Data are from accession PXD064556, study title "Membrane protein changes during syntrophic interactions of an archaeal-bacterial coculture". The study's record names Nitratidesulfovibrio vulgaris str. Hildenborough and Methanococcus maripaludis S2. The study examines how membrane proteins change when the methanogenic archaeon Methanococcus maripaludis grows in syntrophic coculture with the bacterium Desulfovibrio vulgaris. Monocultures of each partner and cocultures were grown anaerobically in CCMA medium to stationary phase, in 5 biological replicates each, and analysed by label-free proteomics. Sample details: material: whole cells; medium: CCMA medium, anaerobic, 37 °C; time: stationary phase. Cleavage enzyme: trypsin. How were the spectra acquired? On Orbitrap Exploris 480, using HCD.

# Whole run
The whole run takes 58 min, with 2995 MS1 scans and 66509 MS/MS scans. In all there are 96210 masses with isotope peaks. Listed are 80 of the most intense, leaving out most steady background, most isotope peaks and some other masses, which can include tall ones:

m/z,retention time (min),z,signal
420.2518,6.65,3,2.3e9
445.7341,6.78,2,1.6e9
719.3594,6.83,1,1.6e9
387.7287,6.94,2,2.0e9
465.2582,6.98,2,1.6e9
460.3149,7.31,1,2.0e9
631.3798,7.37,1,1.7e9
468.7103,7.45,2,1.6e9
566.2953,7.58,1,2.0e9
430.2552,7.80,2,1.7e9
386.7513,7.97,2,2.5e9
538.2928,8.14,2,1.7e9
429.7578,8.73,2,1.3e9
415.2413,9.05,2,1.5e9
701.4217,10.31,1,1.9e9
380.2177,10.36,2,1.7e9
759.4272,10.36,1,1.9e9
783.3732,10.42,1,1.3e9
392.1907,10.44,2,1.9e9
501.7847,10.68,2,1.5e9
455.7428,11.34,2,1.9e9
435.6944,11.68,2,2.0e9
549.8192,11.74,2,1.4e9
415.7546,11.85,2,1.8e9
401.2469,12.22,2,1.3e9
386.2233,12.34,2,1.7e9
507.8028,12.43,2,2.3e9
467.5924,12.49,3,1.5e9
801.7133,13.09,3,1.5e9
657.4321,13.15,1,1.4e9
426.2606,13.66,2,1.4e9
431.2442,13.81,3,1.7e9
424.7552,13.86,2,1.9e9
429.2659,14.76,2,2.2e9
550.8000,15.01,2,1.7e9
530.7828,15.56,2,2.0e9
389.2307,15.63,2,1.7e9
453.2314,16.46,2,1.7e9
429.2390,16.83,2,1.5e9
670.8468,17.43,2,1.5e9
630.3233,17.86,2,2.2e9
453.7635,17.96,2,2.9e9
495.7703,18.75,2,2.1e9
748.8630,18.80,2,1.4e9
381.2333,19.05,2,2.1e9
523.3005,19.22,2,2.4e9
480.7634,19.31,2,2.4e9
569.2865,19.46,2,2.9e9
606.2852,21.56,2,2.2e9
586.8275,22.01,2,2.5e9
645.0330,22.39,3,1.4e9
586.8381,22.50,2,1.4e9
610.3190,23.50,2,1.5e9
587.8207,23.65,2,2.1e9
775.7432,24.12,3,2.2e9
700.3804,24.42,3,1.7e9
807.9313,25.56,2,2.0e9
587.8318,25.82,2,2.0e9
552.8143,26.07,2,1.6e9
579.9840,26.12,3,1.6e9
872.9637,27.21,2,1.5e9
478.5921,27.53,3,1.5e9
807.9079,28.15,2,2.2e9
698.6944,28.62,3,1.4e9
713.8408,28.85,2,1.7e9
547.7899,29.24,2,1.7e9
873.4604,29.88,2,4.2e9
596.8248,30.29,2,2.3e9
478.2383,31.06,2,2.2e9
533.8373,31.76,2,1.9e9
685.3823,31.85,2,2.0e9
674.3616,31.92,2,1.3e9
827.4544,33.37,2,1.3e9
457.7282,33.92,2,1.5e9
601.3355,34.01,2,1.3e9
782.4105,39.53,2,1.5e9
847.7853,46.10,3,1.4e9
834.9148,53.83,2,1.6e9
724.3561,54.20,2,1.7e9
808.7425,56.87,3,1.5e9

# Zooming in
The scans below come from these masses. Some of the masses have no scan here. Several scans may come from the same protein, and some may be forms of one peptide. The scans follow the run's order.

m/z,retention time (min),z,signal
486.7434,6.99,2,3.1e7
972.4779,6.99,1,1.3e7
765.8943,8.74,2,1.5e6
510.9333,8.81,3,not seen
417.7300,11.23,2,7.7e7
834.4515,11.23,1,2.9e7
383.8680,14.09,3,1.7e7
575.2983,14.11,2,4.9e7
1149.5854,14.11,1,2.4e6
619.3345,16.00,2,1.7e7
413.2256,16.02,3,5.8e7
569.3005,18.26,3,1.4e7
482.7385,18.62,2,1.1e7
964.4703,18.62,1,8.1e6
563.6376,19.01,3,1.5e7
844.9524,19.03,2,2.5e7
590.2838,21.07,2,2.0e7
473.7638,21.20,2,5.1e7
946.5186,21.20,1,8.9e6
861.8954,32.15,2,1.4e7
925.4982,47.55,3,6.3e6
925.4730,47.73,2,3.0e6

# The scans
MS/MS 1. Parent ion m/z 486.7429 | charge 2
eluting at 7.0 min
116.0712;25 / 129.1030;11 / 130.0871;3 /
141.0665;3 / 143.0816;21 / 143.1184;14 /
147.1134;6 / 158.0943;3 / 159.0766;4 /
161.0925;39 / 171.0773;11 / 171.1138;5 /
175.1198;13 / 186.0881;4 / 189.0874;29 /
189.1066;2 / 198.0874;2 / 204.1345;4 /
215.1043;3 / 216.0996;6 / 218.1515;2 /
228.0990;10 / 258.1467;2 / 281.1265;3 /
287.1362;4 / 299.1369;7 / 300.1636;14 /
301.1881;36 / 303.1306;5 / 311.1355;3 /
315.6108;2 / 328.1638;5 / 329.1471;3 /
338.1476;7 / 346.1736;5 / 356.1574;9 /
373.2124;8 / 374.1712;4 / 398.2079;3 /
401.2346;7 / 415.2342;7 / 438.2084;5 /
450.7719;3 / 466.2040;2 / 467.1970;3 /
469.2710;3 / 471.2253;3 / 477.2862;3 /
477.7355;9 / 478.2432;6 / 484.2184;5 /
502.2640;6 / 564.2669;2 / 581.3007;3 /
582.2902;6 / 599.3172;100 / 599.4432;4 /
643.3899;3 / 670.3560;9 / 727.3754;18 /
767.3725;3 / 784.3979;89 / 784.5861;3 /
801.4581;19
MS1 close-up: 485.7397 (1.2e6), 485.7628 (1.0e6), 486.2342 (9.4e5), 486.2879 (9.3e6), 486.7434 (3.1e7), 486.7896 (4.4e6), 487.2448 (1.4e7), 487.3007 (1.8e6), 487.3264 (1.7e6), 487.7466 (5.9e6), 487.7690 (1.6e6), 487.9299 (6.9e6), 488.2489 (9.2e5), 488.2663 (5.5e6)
Hits:
1) STGGAPSNPGK, 99%
Source protein: Large ribosomal subunit protein uL29 (rpl29, Q6LXE6, Methanococcus maripaludis)
Matched peaks: 129.1030 -> y1-H2O, 130.0871 -> y1-NH3, 141.0665 -> TG-H2O internal, 147.1134 -> y1, 159.0766 -> TG internal, 161.0925 -> a2, 171.0773 -> b2-H2O, 186.0881 -> GGA internal, 189.0874 -> b2, 198.0874 -> TGG-H2O internal, 204.1345 -> y2, 216.0996 -> TGG internal, 228.0990 -> b3-H2O, 281.1265 -> PSN-H2O internal, 287.1362 -> TGGA internal, 299.1369 -> PSN internal, 300.1636 -> y6++, 301.1881 -> y3, 303.1306 -> b4, 346.1736 -> a5, 356.1574 -> b5-H2O, 374.1712 -> b5, 398.2079 -> y4-NH3, 415.2342 -> y4, 471.2253 -> b6, 477.7355 -> precursor-H2O++, 502.2640 -> y5, 581.3007 -> y6-H2O, 582.2902 -> y6-NH3, 599.3172 -> y6, 670.3560 -> y7, 727.3754 -> y8, 767.3725 -> y9-NH3, 784.3979 -> y9

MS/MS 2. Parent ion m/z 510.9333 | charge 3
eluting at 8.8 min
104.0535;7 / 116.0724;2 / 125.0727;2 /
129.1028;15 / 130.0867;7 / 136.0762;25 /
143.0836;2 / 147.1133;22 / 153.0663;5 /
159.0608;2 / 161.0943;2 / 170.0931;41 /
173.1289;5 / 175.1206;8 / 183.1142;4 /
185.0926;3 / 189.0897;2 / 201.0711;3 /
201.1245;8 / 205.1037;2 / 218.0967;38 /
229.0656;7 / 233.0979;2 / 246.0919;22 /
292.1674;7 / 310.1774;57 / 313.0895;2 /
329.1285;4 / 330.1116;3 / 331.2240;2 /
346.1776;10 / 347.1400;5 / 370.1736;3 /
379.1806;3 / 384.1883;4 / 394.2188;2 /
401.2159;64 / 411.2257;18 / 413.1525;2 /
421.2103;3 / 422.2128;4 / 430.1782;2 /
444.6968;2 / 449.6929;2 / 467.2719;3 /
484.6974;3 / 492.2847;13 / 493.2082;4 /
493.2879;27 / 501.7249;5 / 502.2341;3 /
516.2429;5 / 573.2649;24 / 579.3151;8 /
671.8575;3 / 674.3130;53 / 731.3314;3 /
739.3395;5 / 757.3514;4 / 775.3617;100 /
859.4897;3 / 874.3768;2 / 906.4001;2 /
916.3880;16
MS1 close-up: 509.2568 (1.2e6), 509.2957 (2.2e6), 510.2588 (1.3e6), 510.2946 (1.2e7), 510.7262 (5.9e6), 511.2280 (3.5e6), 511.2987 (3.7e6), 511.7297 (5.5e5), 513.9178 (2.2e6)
Relative to scan 1, the neutral mass is about 558.31 Da heavier. Shared peaks include that scan's b2 and y1. Moved by the same mass, divided by the ion's charge: that scan's y3 to 859.4897 (y8 here), y6++ to 579.3151 (y11++ here).
Hits:
1) STGGAPSNPGKISETK, 90%
Source protein: Large ribosomal subunit protein uL29 (rpl29, Q6LXE6, Methanococcus maripaludis)
Matched peaks: 116.0724 -> y2-NH3++, 129.1028 -> y1-H2O, 130.0867 -> y1-NH3, 147.1133 -> y1, 161.0943 -> a2, 189.0897 -> b2, 579.3151 -> y11++, 671.8575 -> y14++, 859.4897 -> y8
Likely also present: NMTTGDPER, 2+, precursor 510.73. Ions: 175.1206 -> y1, 246.0919 -> b2, 347.1400 -> b3, 401.2159 -> y3, 516.2429 -> y4, 573.2649 -> y5, 674.3130 -> y6, 775.3617 -> y7, 906.4001 -> y8

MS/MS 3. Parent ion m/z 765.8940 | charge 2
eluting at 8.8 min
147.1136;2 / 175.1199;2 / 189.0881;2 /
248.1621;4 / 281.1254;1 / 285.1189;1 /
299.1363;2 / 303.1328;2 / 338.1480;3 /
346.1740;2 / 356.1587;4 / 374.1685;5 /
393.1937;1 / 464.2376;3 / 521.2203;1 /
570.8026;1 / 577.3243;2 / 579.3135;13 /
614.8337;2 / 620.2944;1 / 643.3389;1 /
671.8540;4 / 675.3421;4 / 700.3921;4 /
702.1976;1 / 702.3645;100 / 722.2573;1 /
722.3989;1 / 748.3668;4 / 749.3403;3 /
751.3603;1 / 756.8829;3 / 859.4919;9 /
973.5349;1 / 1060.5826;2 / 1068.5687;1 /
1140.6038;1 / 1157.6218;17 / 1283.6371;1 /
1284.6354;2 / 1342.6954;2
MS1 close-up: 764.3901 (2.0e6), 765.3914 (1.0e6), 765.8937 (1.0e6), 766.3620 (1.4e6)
Same neutral mass as scan 2, at another charge and at about the same time. The peaks in common include scan 2's b2, y1, y8, y11++ and y14++.
Hits:
1) STGGAPSNPGKISETK, 99%
Source protein: Large ribosomal subunit protein uL29 (rpl29, Q6LXE6, Methanococcus maripaludis)
Matched peaks: 147.1136 -> y1, 189.0881 -> b2, 248.1621 -> y2, 281.1254 -> PSN-H2O internal, 285.1189 -> b4-H2O, 299.1363 -> PSN internal, 303.1328 -> b4, 346.1740 -> a5, 356.1587 -> b5-H2O, 374.1685 -> b5, 464.2376 -> y4, 570.8026 -> y11-NH3++, 577.3243 -> y5, 579.3135 -> y11++, 614.8337 -> y12++, 643.3389 -> y13++, 671.8540 -> y14++, 756.8829 -> precursor-H2O++, 859.4919 -> y8, 973.5349 -> y9, 1140.6038 -> y11-NH3, 1157.6218 -> y11, 1283.6371 -> b14, 1284.6354 -> b14 isotope, 1342.6954 -> y14

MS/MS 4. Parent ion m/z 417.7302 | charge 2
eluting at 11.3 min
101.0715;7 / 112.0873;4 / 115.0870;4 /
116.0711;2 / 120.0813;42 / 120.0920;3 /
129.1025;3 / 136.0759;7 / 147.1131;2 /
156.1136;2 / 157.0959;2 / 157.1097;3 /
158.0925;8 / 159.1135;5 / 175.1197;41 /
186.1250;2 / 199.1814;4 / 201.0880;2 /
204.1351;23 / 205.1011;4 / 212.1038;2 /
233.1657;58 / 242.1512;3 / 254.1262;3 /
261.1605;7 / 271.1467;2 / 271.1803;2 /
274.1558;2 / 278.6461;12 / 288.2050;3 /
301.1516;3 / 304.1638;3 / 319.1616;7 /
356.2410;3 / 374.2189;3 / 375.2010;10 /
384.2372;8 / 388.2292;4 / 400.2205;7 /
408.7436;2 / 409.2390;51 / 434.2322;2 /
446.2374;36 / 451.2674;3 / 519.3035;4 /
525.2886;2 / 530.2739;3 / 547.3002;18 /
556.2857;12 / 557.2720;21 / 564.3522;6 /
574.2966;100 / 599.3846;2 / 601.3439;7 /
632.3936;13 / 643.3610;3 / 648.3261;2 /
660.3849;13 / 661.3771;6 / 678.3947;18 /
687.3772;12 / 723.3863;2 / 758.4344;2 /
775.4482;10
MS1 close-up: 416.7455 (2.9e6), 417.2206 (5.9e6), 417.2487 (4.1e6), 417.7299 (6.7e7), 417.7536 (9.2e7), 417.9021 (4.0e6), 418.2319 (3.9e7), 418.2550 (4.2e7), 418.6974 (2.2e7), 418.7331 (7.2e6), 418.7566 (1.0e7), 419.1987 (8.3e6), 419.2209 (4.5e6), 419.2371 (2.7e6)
Hits:
1) FIQAAER, 99%
Source protein: Acetyl-coenzyme A carboxylase carboxyl transferase subunits beta/alpha (DVU_2225, Q729X2, Nitratidesulfovibrio vulgaris)
Matched peaks: 101.0715 -> imm. Q, 112.0873 -> imm. R-NH3, 120.0813 -> imm. F, 157.1097 -> y1-H2O, 158.0925 -> y1-NH3, 175.1197 -> y1, 201.0880 -> AE internal, 233.1657 -> a2, 242.1512 -> IQ internal, 261.1605 -> b2, 278.6461 -> y5-H2O++, 304.1638 -> y2, 375.2010 -> y3, 446.2374 -> y4, 556.2857 -> y5-H2O, 557.2720 -> y5-NH3, 574.2966 -> y5, 687.3772 -> y6

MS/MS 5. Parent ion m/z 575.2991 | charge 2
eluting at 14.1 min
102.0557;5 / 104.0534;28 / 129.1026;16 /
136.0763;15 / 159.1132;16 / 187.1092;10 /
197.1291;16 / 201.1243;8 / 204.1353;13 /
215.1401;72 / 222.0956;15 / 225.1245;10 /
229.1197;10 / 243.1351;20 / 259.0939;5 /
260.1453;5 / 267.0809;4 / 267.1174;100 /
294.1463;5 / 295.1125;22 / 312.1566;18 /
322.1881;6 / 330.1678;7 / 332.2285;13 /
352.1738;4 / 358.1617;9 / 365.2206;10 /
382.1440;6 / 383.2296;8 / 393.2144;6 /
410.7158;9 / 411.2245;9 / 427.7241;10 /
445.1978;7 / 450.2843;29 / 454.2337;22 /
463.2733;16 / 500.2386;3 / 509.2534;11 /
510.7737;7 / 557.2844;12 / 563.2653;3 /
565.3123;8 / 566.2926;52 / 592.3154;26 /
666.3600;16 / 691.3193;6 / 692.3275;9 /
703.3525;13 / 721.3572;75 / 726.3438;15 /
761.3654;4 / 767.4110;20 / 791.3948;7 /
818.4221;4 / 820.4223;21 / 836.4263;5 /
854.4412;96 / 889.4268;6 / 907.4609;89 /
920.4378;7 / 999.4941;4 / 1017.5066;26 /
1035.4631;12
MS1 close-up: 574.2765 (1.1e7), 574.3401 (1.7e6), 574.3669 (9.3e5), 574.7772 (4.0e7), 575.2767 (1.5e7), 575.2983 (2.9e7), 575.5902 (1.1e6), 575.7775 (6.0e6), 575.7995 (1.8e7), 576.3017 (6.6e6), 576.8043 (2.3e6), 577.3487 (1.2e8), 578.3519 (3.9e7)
Hits:
1) ELSVEEMKGK, 99%
Source protein: Large ribosomal subunit protein uL29 (rpl29, Q6LXE6, Methanococcus maripaludis)
Matched peaks: 102.0557 -> a1, 104.0534 -> imm. M, 129.1026 -> y1-H2O, 187.1092 -> y2-NH3, 201.1243 -> LS internal, 204.1353 -> y2, 215.1401 -> a2, 225.1245 -> b2-H2O, 229.1197 -> VE internal, 243.1351 -> b2, 259.0939 -> EE internal, 260.1453 -> MK internal, 312.1566 -> b3-H2O, 330.1678 -> b3, 332.2285 -> y3, 352.1738 -> y6-H2O++, 358.1617 -> VEE internal, 410.7158 -> y7++, 411.2245 -> b4-H2O, 445.1978 -> SVEE internal, 454.2337 -> y8++, 463.2733 -> y4, 510.7737 -> y9++, 566.2926 -> precursor-H2O++, 592.3154 -> y5, 703.3525 -> y6-H2O, 721.3572 -> y6, 820.4223 -> y7, 907.4609 -> y8
Likely also present: MYSTTDFRK, 2+, precursor 574.78. Ions: 295.1125 -> b2, 382.1440 -> b3, 450.2843 -> y3, 565.3123 -> y4, 666.3600 -> y5, 767.4110 -> y6, 854.4412 -> y7, 1017.5066 -> y8

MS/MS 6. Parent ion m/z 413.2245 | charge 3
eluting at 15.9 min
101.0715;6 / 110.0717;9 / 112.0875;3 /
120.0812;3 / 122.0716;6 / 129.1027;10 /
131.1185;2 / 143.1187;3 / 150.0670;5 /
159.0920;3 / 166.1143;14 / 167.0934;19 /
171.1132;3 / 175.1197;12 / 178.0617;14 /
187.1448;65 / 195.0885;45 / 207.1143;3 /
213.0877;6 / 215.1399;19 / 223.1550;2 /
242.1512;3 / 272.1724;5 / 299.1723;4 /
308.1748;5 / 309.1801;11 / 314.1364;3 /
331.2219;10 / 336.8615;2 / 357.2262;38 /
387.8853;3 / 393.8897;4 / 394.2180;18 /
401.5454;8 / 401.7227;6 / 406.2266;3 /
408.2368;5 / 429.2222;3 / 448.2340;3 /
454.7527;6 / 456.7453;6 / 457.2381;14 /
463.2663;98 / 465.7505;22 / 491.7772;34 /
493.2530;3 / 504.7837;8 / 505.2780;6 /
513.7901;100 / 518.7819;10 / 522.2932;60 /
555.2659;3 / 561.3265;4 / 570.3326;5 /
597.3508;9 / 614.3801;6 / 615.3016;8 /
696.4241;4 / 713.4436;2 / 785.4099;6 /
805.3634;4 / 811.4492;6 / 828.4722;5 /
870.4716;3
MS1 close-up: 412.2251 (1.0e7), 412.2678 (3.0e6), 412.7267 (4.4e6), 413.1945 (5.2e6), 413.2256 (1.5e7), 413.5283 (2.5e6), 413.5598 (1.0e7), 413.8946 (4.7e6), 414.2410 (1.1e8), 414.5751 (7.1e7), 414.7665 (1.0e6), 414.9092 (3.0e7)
Hits:
1) GHIQGIWDRR, 99%
Source protein: Acetyl-coenzyme A carboxylase carboxyl transferase subunits beta/alpha (DVU_2225, Q729X2, Nitratidesulfovibrio vulgaris)
Matched peaks: 101.0715 -> imm. Q, 110.0717 -> imm. H, 112.0875 -> imm. R-NH3, 159.0920 -> imm. W, 166.1143 -> y2++, 167.0934 -> a2, 175.1197 -> y1, 195.0885 -> b2, 299.1723 -> IQG internal, 308.1748 -> b3, 331.2219 -> y2, 394.2180 -> y9+++, 401.7227 -> y6++, 429.2222 -> y3-NH3, 456.7453 -> y7-H2O++, 457.2381 -> y7-NH3++, 465.7505 -> y7++, 493.2530 -> b5, 522.2932 -> y8++, 615.3016 -> y4-NH3, 785.4099 -> y6-NH3

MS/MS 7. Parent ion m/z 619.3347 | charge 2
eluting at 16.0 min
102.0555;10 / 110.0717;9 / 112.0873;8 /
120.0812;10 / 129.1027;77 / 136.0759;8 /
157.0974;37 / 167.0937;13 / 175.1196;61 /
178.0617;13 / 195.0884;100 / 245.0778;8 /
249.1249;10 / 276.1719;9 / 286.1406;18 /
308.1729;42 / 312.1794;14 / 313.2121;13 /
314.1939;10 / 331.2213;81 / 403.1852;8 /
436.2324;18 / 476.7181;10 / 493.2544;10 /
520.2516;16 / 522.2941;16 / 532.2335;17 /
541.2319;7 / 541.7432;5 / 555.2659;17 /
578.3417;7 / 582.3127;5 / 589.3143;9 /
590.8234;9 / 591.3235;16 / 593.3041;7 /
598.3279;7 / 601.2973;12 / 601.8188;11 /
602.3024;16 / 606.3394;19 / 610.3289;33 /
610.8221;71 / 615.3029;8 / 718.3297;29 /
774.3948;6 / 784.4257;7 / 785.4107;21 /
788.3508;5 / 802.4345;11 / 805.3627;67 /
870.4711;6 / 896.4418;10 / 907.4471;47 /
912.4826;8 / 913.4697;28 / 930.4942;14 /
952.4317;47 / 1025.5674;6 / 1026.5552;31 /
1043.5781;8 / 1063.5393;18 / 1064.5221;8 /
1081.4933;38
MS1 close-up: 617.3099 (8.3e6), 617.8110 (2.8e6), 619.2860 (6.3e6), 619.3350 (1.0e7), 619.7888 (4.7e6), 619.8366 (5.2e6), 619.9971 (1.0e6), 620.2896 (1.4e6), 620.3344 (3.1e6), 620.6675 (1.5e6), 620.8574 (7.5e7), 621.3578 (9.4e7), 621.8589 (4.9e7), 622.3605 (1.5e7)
Same neutral mass as scan 6, at another charge and at about the same time. The peaks in common include scan 6's b2, b3, b5, y1, y2 and y8++.
Hits:
1) GHIQGIWDRR, 99%
Source protein: Acetyl-coenzyme A carboxylase carboxyl transferase subunits beta/alpha (DVU_2225, Q729X2, Nitratidesulfovibrio vulgaris)
Matched peaks: 110.0717 -> imm. H, 112.0873 -> imm. R-NH3, 167.0937 -> a2, 175.1196 -> y1, 195.0884 -> b2, 308.1729 -> b3, 313.2121 -> y2-H2O, 314.1939 -> y2-NH3, 331.2213 -> y2, 436.2324 -> b4, 493.2544 -> b5, 522.2941 -> y8++, 578.3417 -> a6, 582.3127 -> y9-NH3++, 589.3143 -> b6-NH3, 590.8234 -> y9++, 606.3394 -> b6, 610.3289 -> precursor-H2O++, 610.8221 -> precursor-NH3++, 615.3029 -> y4-NH3, 784.4257 -> y6-H2O, 785.4107 -> y6-NH3, 802.4345 -> y6, 907.4471 -> b8, 912.4826 -> y7-H2O, 913.4697 -> y7-NH3, 930.4942 -> y7, 1025.5674 -> y8-H2O, 1026.5552 -> y8-NH3, 1043.5781 -> y8, 1063.5393 -> b9
Likely also present: GVEFSYNEHR, 2+, precursor 619.29. Ions: 157.0974 -> b2, 286.1406 -> b3, 312.1794 -> y2, 555.2659 -> y4, 718.3297 -> y5, 805.3627 -> y6, 952.4317 -> y7

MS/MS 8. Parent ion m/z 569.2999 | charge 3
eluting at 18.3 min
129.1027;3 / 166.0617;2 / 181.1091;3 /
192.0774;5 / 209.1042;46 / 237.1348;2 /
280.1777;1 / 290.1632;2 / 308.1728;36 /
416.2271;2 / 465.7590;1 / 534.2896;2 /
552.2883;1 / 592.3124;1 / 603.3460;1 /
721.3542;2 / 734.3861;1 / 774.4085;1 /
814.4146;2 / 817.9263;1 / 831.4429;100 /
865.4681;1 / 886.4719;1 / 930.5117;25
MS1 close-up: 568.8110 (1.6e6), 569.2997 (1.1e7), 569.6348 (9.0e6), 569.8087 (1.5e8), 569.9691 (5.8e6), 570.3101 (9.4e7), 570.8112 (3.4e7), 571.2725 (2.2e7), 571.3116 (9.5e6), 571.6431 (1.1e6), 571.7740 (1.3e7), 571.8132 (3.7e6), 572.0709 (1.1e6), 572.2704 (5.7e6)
Hits:
1) ASEIRELSVEEMKGK, 90%
Source protein: Large ribosomal subunit protein uL29 (rpl29, Q6LXE6, Methanococcus maripaludis)
Matched peaks: 129.1027 -> y1-H2O, 592.3124 -> y5, 721.3542 -> y6, 774.4085 -> y13++, 817.9263 -> y14++
Likely also present: AHVPMSEVLR, 2+, precursor 569.81. Ions: 209.1042 -> b2, 308.1728 -> b3, 603.3460 -> y5, 734.3861 -> y6, 831.4429 -> y7, 930.5117 -> y8

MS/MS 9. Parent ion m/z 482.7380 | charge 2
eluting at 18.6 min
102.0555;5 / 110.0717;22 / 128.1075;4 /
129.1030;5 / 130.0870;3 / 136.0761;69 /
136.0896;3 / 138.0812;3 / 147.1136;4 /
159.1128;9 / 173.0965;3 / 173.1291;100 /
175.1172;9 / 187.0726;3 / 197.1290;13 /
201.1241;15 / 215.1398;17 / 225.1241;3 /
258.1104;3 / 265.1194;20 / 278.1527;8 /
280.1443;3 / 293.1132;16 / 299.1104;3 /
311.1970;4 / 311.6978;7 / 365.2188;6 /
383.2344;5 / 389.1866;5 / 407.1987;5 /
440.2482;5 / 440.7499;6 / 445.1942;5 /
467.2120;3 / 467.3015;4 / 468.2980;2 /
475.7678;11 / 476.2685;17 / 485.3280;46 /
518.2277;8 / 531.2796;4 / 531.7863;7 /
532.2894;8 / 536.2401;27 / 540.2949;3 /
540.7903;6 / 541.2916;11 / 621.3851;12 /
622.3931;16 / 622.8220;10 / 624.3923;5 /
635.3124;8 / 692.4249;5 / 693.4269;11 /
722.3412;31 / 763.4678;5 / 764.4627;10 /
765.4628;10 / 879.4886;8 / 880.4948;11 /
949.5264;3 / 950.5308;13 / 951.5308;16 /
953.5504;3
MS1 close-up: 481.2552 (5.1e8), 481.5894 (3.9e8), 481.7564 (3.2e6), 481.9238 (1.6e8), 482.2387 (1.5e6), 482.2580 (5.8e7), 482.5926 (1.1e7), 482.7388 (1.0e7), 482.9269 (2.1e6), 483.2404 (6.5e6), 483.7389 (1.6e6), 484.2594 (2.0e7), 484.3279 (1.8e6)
Relative to scan 5, this peptide measures about 185.12 Da lighter. Moved by the same mass: scan 5's y4 to 278.1527 (y2 here), y5 to 407.1987 (y3 here), y6 to 536.2401 (y4 here), y7 to 635.3124 (y5 here), y8 to 722.3412 (y6 here).
Hits:
1) ELSVEEMK, 99%
Source protein: Large ribosomal subunit protein uL29 (rpl29, Q6LXE6, Methanococcus maripaludis)
Matched peaks: 102.0555 -> a1, 129.1030 -> y1-H2O, 130.0870 -> y1-NH3, 147.1136 -> y1, 215.1398 -> a2, 225.1241 -> b2-H2O, 278.1527 -> y2, 389.1866 -> y3-H2O, 407.1987 -> y3, 518.2277 -> y4-H2O, 536.2401 -> y4, 635.3124 -> y5, 722.3412 -> y6

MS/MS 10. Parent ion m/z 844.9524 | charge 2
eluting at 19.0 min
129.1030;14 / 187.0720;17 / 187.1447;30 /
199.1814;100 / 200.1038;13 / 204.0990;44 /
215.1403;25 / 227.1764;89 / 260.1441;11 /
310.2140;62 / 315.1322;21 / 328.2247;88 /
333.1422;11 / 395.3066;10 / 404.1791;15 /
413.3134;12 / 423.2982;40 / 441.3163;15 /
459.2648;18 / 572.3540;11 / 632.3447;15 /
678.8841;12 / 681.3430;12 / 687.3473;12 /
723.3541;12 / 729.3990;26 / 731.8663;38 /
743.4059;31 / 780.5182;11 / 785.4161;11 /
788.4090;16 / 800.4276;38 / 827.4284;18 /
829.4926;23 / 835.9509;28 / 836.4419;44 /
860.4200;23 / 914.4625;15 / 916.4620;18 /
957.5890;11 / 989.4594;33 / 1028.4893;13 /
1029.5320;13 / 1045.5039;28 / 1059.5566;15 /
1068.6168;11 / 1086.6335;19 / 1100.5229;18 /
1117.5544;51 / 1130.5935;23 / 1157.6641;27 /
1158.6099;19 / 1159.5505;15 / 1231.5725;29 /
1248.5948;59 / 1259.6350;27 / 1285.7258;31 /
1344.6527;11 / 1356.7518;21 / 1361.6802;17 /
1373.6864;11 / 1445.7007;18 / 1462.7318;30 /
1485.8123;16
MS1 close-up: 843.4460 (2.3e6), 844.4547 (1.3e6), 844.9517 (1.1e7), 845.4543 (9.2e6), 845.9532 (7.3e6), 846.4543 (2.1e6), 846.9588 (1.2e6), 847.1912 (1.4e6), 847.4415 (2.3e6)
Hits:
1) ILTIMKEKEAQAENA, 99%
Source protein: Large ribosomal subunit protein uL29 (rpl29, Q6LXE6, Methanococcus maripaludis)
Matched peaks: 187.0720 -> y2-NH3, 187.1447 -> LT-CO internal, 199.1814 -> a2, 200.1038 -> AQ internal, 204.0990 -> y2, 215.1403 -> LT internal, 227.1764 -> b2, 260.1441 -> MK internal, 310.2140 -> b3-H2O, 315.1322 -> y3-H2O, 328.2247 -> b3, 333.1422 -> y3, 404.1791 -> y4, 423.2982 -> b4-H2O, 459.2648 -> LTIM internal, 572.3540 -> b5, 678.8841 -> b12++, 681.3430 -> y12++, 723.3541 -> y13-NH3++, 731.8663 -> y13++, 743.4059 -> b13++, 788.4090 -> y14++, 800.4276 -> b14++, 829.4926 -> b7, 835.9509 -> precursor-H2O++, 836.4419 -> precursor-NH3++, 860.4200 -> y8, 957.5890 -> b8, 989.4594 -> y9, 1068.6168 -> b9-H2O, 1086.6335 -> b9, 1100.5229 -> y10-NH3, 1117.5544 -> y10, 1157.6641 -> b10, 1231.5725 -> y11-NH3, 1248.5948 -> y11, 1285.7258 -> b11, 1344.6527 -> y12-NH3, 1356.7518 -> b12, 1361.6802 -> y12, 1445.7007 -> y13-NH3, 1462.7318 -> y13, 1485.8123 -> b13

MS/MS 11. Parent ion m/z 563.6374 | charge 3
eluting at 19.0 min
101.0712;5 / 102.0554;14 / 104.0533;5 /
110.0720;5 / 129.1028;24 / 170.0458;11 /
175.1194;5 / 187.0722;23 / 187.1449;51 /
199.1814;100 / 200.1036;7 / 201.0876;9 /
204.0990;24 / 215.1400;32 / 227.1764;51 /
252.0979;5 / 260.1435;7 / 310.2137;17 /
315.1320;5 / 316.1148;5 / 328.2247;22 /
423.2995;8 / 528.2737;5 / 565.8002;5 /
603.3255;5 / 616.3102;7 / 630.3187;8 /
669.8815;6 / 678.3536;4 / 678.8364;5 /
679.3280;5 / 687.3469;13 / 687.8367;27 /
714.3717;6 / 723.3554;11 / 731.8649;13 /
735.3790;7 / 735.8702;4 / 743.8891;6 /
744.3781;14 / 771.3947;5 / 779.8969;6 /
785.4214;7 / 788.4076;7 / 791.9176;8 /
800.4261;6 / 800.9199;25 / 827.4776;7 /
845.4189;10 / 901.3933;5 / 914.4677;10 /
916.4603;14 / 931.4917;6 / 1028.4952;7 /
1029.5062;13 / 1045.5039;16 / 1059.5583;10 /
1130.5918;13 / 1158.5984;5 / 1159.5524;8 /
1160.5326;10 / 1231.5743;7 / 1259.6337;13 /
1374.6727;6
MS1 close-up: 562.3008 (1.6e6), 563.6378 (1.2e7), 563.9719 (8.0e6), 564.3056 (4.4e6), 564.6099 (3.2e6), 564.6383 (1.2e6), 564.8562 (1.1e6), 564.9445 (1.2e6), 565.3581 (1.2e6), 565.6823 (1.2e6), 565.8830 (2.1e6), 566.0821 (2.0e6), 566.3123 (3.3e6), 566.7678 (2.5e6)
The same neutral mass as scan 10, at another charge and at about the same time. Shared peaks include that scan's b2, b3, b14++, y2, y13++ and y14++.
Hits:
1) ILTIMKEKEAQAENA, 90%
Source protein: Large ribosomal subunit protein uL29 (rpl29, Q6LXE6, Methanococcus maripaludis)
Matched peaks: 101.0712 -> imm. Q, 102.0554 -> imm. E, 104.0533 -> imm. M, 187.0722 -> y2-NH3, 199.1814 -> a2, 204.0990 -> y2, 227.1764 -> b2, 310.2137 -> b3-H2O, 315.1320 -> y3-H2O, 316.1148 -> y3-NH3, 328.2247 -> b3, 423.2995 -> b4-H2O, 669.8815 -> b12-H2O++, 723.3554 -> y13-NH3++, 731.8649 -> y13++, 779.8969 -> y14-NH3++, 788.4076 -> y14++, 791.9176 -> b14-NH3++, 800.4261 -> b14++, 1231.5743 -> y11-NH3

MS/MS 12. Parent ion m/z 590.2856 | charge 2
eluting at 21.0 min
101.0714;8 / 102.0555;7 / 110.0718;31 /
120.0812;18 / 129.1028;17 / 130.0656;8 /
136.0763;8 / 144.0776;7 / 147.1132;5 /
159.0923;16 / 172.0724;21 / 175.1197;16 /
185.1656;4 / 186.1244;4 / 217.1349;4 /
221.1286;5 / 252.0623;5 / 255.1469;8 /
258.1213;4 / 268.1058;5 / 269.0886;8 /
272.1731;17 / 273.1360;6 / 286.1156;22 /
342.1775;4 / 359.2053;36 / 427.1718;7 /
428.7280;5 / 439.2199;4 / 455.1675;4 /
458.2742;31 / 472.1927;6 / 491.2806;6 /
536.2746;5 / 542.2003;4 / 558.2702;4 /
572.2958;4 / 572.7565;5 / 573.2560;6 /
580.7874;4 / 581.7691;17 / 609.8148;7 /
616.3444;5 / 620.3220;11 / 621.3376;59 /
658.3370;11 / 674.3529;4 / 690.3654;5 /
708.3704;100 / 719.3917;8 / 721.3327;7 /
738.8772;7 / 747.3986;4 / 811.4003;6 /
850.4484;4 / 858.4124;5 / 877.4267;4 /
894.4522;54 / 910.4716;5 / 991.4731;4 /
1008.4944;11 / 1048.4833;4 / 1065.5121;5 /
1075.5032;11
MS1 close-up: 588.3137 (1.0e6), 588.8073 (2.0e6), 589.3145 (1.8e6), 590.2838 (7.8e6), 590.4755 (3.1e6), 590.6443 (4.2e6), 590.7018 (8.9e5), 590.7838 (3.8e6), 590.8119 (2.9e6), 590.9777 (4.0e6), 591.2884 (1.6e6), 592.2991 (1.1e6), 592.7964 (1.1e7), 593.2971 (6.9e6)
Hits:
1) NGNWSYVSPR, 99%
Source protein: Acetyl-coenzyme A carboxylase carboxyl transferase subunits beta/alpha (DVU_2225, Q729X2, Nitratidesulfovibrio vulgaris)
Matched peaks: 136.0763 -> imm. Y, 144.0776 -> a2, 159.0923 -> imm. W, 172.0724 -> b2, 175.1197 -> y1, 255.1469 -> y2-NH3, 258.1213 -> a3, 268.1058 -> b3-H2O, 269.0886 -> b3-NH3, 272.1731 -> y2, 286.1156 -> b3, 342.1775 -> y3-NH3, 359.2053 -> y3, 439.2199 -> y7-NH3++, 455.1675 -> b4-NH3, 458.2742 -> y4, 472.1927 -> b4, 542.2003 -> b5-NH3, 581.7691 -> precursor-NH3++, 621.3376 -> y5, 690.3654 -> y6-H2O, 708.3704 -> y6, 877.4267 -> y7-NH3, 894.4522 -> y7, 991.4731 -> y8-NH3, 1008.4944 -> y8, 1048.4833 -> y9-NH3, 1065.5121 -> y9

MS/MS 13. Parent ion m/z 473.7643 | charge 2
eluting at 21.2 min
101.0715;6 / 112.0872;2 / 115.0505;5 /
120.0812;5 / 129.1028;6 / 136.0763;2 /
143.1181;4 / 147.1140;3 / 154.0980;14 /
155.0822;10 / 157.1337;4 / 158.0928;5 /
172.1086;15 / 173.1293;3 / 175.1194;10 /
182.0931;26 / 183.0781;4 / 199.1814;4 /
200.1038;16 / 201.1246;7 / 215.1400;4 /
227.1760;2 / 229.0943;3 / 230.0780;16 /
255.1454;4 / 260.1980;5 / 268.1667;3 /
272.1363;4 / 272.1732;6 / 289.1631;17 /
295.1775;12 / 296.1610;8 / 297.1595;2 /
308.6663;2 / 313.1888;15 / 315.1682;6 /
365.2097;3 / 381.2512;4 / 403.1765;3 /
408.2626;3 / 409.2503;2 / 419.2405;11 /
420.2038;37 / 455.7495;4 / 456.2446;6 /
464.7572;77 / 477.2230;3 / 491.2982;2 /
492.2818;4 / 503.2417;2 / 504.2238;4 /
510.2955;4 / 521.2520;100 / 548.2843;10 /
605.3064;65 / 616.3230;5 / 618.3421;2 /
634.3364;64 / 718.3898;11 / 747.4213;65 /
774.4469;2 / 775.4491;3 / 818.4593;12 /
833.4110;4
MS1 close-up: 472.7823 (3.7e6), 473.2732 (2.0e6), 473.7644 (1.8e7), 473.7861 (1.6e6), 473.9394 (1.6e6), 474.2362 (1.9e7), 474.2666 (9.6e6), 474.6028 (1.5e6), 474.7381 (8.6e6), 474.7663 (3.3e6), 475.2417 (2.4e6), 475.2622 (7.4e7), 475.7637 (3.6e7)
Hits:
1) QALLTMGGR, 99%
Source protein: Acetyl-coenzyme A carboxylase carboxyl transferase subunits beta/alpha (DVU_2225, Q729X2, Nitratidesulfovibrio vulgaris)
Matched peaks: 101.0715 -> a1, 112.0872 -> imm. R-NH3, 158.0928 -> y1-NH3, 172.1086 -> a2, 175.1194 -> y1, 182.0931 -> b2-H2O, 183.0781 -> b2-NH3, 199.1814 -> LL-CO internal, 200.1038 -> b2, 215.1400 -> LT internal, 227.1760 -> LL internal, 272.1363 -> y3-NH3, 289.1631 -> y3, 295.1775 -> b3-H2O, 296.1610 -> b3-NH3, 308.6663 -> y6-H2O++, 313.1888 -> b3, 365.2097 -> y7-H2O++, 403.1765 -> y4-NH3, 408.2626 -> b4-H2O, 409.2503 -> b4-NH3, 420.2038 -> y4, 464.7572 -> precursor-H2O++, 503.2417 -> y5-H2O, 504.2238 -> y5-NH3, 510.2955 -> b5-NH3, 521.2520 -> y5, 616.3230 -> y6-H2O, 634.3364 -> y6, 747.4213 -> y7, 818.4593 -> y8
Likely also present: GGDLGEFPR, 2+, precursor 474.23. Ions: 115.0505 -> b2, 230.0780 -> b3, 272.1732 -> y2, 419.2405 -> y3, 548.2843 -> y4, 605.3064 -> y5, 718.3898 -> y6

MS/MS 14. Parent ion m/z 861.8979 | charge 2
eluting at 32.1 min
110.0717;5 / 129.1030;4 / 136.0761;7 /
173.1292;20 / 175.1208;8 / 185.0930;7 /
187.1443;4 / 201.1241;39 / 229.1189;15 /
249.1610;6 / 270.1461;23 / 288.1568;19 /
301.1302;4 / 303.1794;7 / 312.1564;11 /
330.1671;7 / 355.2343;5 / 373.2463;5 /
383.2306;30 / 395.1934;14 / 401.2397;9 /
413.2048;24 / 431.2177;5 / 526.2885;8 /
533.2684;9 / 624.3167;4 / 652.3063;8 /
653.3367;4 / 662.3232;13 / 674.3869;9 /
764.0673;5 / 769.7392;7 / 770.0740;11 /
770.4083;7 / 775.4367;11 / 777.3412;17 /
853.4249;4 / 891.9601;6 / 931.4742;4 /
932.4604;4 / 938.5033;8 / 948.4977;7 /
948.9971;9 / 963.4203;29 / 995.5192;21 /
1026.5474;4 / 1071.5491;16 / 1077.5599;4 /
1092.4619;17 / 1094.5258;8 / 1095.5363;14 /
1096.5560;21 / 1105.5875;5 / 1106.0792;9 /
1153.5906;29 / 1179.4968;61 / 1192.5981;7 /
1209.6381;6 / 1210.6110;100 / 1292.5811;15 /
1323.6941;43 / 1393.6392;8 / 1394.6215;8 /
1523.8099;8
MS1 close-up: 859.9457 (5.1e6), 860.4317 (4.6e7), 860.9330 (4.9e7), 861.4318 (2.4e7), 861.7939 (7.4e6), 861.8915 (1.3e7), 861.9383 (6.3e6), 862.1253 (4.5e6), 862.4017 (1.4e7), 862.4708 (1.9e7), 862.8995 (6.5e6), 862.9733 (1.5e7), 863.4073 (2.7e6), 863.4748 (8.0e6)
Hits:
1) DLTTLSEWDETEQR, 99%
Source protein: Acetyl-coenzyme A carboxylase carboxyl transferase subunits beta/alpha (DVU_2225, Q729X2, Nitratidesulfovibrio vulgaris)
Matched peaks: 175.1208 -> y1, 201.1241 -> a2, 229.1189 -> b2, 303.1794 -> y2, 312.1564 -> b3-H2O, 330.1671 -> b3, 413.2048 -> b4-H2O, 431.2177 -> b4, 526.2885 -> b5-H2O, 533.2684 -> y4, 777.3412 -> y6, 963.4203 -> y7, 1092.4619 -> y8, 1179.4968 -> y9, 1292.5811 -> y10, 1393.6392 -> y11
Likely also present: TVSIIGGTGYTGSELLR, 2+, precursor 862.47. Ions: 288.1568 -> b3, 401.2397 -> b4, 674.3869 -> y6, 775.4367 -> y7, 938.5033 -> y8, 995.5192 -> y9, 1153.5906 -> y11, 1210.6110 -> y12, 1323.6941 -> y13, 1523.8099 -> y15

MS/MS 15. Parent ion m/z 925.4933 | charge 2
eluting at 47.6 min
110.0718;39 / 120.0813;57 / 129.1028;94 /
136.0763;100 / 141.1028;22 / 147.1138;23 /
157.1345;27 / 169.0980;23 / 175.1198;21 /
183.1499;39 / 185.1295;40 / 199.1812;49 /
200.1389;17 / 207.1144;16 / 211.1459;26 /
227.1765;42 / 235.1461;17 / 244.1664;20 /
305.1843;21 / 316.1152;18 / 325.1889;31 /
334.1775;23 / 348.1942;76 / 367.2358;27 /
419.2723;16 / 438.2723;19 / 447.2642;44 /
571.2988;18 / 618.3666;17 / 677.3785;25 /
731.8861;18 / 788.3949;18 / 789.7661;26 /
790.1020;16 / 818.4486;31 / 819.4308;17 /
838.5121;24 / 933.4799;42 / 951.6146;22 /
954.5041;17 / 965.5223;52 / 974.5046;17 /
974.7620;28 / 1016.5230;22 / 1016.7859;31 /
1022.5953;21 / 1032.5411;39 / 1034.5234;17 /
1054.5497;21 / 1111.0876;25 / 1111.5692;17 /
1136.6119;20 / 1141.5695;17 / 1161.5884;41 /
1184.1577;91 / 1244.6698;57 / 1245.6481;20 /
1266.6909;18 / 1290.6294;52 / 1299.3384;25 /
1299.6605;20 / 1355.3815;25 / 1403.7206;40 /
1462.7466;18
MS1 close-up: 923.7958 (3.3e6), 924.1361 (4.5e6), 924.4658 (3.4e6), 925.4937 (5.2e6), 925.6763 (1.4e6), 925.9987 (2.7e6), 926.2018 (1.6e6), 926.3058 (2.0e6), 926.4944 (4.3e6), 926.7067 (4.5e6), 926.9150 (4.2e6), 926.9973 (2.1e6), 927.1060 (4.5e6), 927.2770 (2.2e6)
Hits:
1) IAYVLEEVDAEMQVLK, 99%
Source protein: Acetyl-coenzyme A carboxylase carboxyl transferase subunits beta/alpha (DVU_2225, Q729X2, Nitratidesulfovibrio vulgaris)
Matched peaks: 129.1028 -> y1-H2O, 136.0763 -> imm. Y, 147.1138 -> y1, 157.1345 -> a2, 185.1295 -> b2, 316.1152 -> DAE internal, 334.1775 -> AYV internal, 348.1942 -> b3, 447.2642 -> b4, 618.3666 -> y5, 818.4486 -> y7, 933.4799 -> y8, 1032.5411 -> b9, 1161.5884 -> y10, 1290.6294 -> y11, 1403.7206 -> y12

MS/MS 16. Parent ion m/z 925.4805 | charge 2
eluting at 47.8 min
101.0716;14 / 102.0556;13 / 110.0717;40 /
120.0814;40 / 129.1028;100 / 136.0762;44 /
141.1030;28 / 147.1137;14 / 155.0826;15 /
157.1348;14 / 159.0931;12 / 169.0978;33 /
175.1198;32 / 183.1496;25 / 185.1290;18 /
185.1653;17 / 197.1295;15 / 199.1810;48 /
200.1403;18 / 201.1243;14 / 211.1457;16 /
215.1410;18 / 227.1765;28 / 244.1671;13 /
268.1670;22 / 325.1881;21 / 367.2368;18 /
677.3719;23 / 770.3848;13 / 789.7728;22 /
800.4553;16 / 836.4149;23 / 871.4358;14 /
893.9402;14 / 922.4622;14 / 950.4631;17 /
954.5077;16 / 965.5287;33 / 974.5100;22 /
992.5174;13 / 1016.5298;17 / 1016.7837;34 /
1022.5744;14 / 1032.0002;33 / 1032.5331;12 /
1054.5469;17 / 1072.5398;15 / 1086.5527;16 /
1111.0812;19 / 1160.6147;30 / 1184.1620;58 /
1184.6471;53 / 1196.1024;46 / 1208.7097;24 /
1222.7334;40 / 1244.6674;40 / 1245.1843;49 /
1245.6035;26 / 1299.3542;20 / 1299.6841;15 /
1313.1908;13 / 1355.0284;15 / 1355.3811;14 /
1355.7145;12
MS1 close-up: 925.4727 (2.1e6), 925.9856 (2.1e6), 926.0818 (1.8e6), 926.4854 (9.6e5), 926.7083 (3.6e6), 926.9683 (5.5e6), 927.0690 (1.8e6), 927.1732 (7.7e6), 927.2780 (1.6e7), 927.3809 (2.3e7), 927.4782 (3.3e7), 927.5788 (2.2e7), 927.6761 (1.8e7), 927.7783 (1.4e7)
The same precursor as scan 15 and at about the same time. Recurring here: scan 15's b2, b9 and y1.
Hits:
1) IAYVLEEVDAEMQVLK, 55%
2) DSITVGERLGGGMSTLTR, 10%
Source protein: Acetyl-coenzyme A carboxylase carboxyl transferase subunits beta/alpha (DVU_2225, Q729X2, Nitratidesulfovibrio vulgaris), if the peptide is right
Matched peaks (top candidate): 101.0716 -> imm. Q, 102.0556 -> imm. E, 129.1028 -> y1-H2O, 136.0762 -> imm. Y, 147.1137 -> y1, 157.1348 -> a2, 185.1290 -> b2, 1032.5331 -> b9

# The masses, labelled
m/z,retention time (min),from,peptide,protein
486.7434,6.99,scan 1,STGGAPSNPGK,rpl29
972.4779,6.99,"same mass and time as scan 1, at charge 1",STGGAPSNPGK,rpl29
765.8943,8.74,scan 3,STGGAPSNPGKISETK,rpl29
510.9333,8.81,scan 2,STGGAPSNPGKISETK,rpl29
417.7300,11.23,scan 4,FIQAAER,Acetyl-coenzyme A carboxylase carboxyl transferase subunits beta/alpha (Q729X2)
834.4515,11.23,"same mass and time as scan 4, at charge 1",FIQAAER,Acetyl-coenzyme A carboxylase carboxyl transferase subunits beta/alpha (Q729X2)
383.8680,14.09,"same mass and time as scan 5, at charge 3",ELSVEEMKGK,rpl29
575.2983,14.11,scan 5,ELSVEEMKGK,rpl29
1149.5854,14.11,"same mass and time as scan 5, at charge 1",ELSVEEMKGK,rpl29
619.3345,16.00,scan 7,GHIQGIWDRR,Acetyl-coenzyme A carboxylase carboxyl transferase subunits beta/alpha (Q729X2)
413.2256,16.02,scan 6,GHIQGIWDRR,Acetyl-coenzyme A carboxylase carboxyl transferase subunits beta/alpha (Q729X2)
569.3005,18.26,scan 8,ASEIRELSVEEMKGK,rpl29
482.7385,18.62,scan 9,ELSVEEMK,rpl29
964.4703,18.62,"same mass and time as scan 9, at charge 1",ELSVEEMK,rpl29
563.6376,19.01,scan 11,ILTIMKEKEAQAENA,rpl29
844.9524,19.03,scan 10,ILTIMKEKEAQAENA,rpl29
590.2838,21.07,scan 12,NGNWSYVSPR,Acetyl-coenzyme A carboxylase carboxyl transferase subunits beta/alpha (Q729X2)
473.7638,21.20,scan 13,QALLTMGGR,Acetyl-coenzyme A carboxylase carboxyl transferase subunits beta/alpha (Q729X2)
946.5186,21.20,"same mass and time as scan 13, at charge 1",QALLTMGGR,Acetyl-coenzyme A carboxylase carboxyl transferase subunits beta/alpha (Q729X2)
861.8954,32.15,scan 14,DLTTLSEWDETEQR,Acetyl-coenzyme A carboxylase carboxyl transferase subunits beta/alpha (Q729X2)
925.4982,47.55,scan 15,IAYVLEEVDAEMQVLK,Acetyl-coenzyme A carboxylase carboxyl transferase subunits beta/alpha (Q729X2)
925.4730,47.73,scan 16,IAYVLEEVDAEMQVLK (uncertain),"Acetyl-coenzyme A carboxylase carboxyl transferase subunits beta/alpha (Q729X2), if the peptide is right"

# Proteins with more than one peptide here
- Scans 1, 2, 3, 5, 8, 9, 10 and 11: 6 peptides of Large ribosomal subunit protein uL29 (rpl29, Q6LXE6, Methanococcus maripaludis). These scans cover residues 6-20, 36-51 and 57-71 of its 71 residues.
- Scans 4, 6, 7, 12, 13, 14 and 15: 6 peptides of Acetyl-coenzyme A carboxylase carboxyl transferase subunits beta/alpha (DVU_2225, Q729X2, Nitratidesulfovibrio vulgaris). These scans cover residues 416-431, 458-481, 607-613, 721-730 and 738-746 of its 751 residues. Scan 16 may belong here too.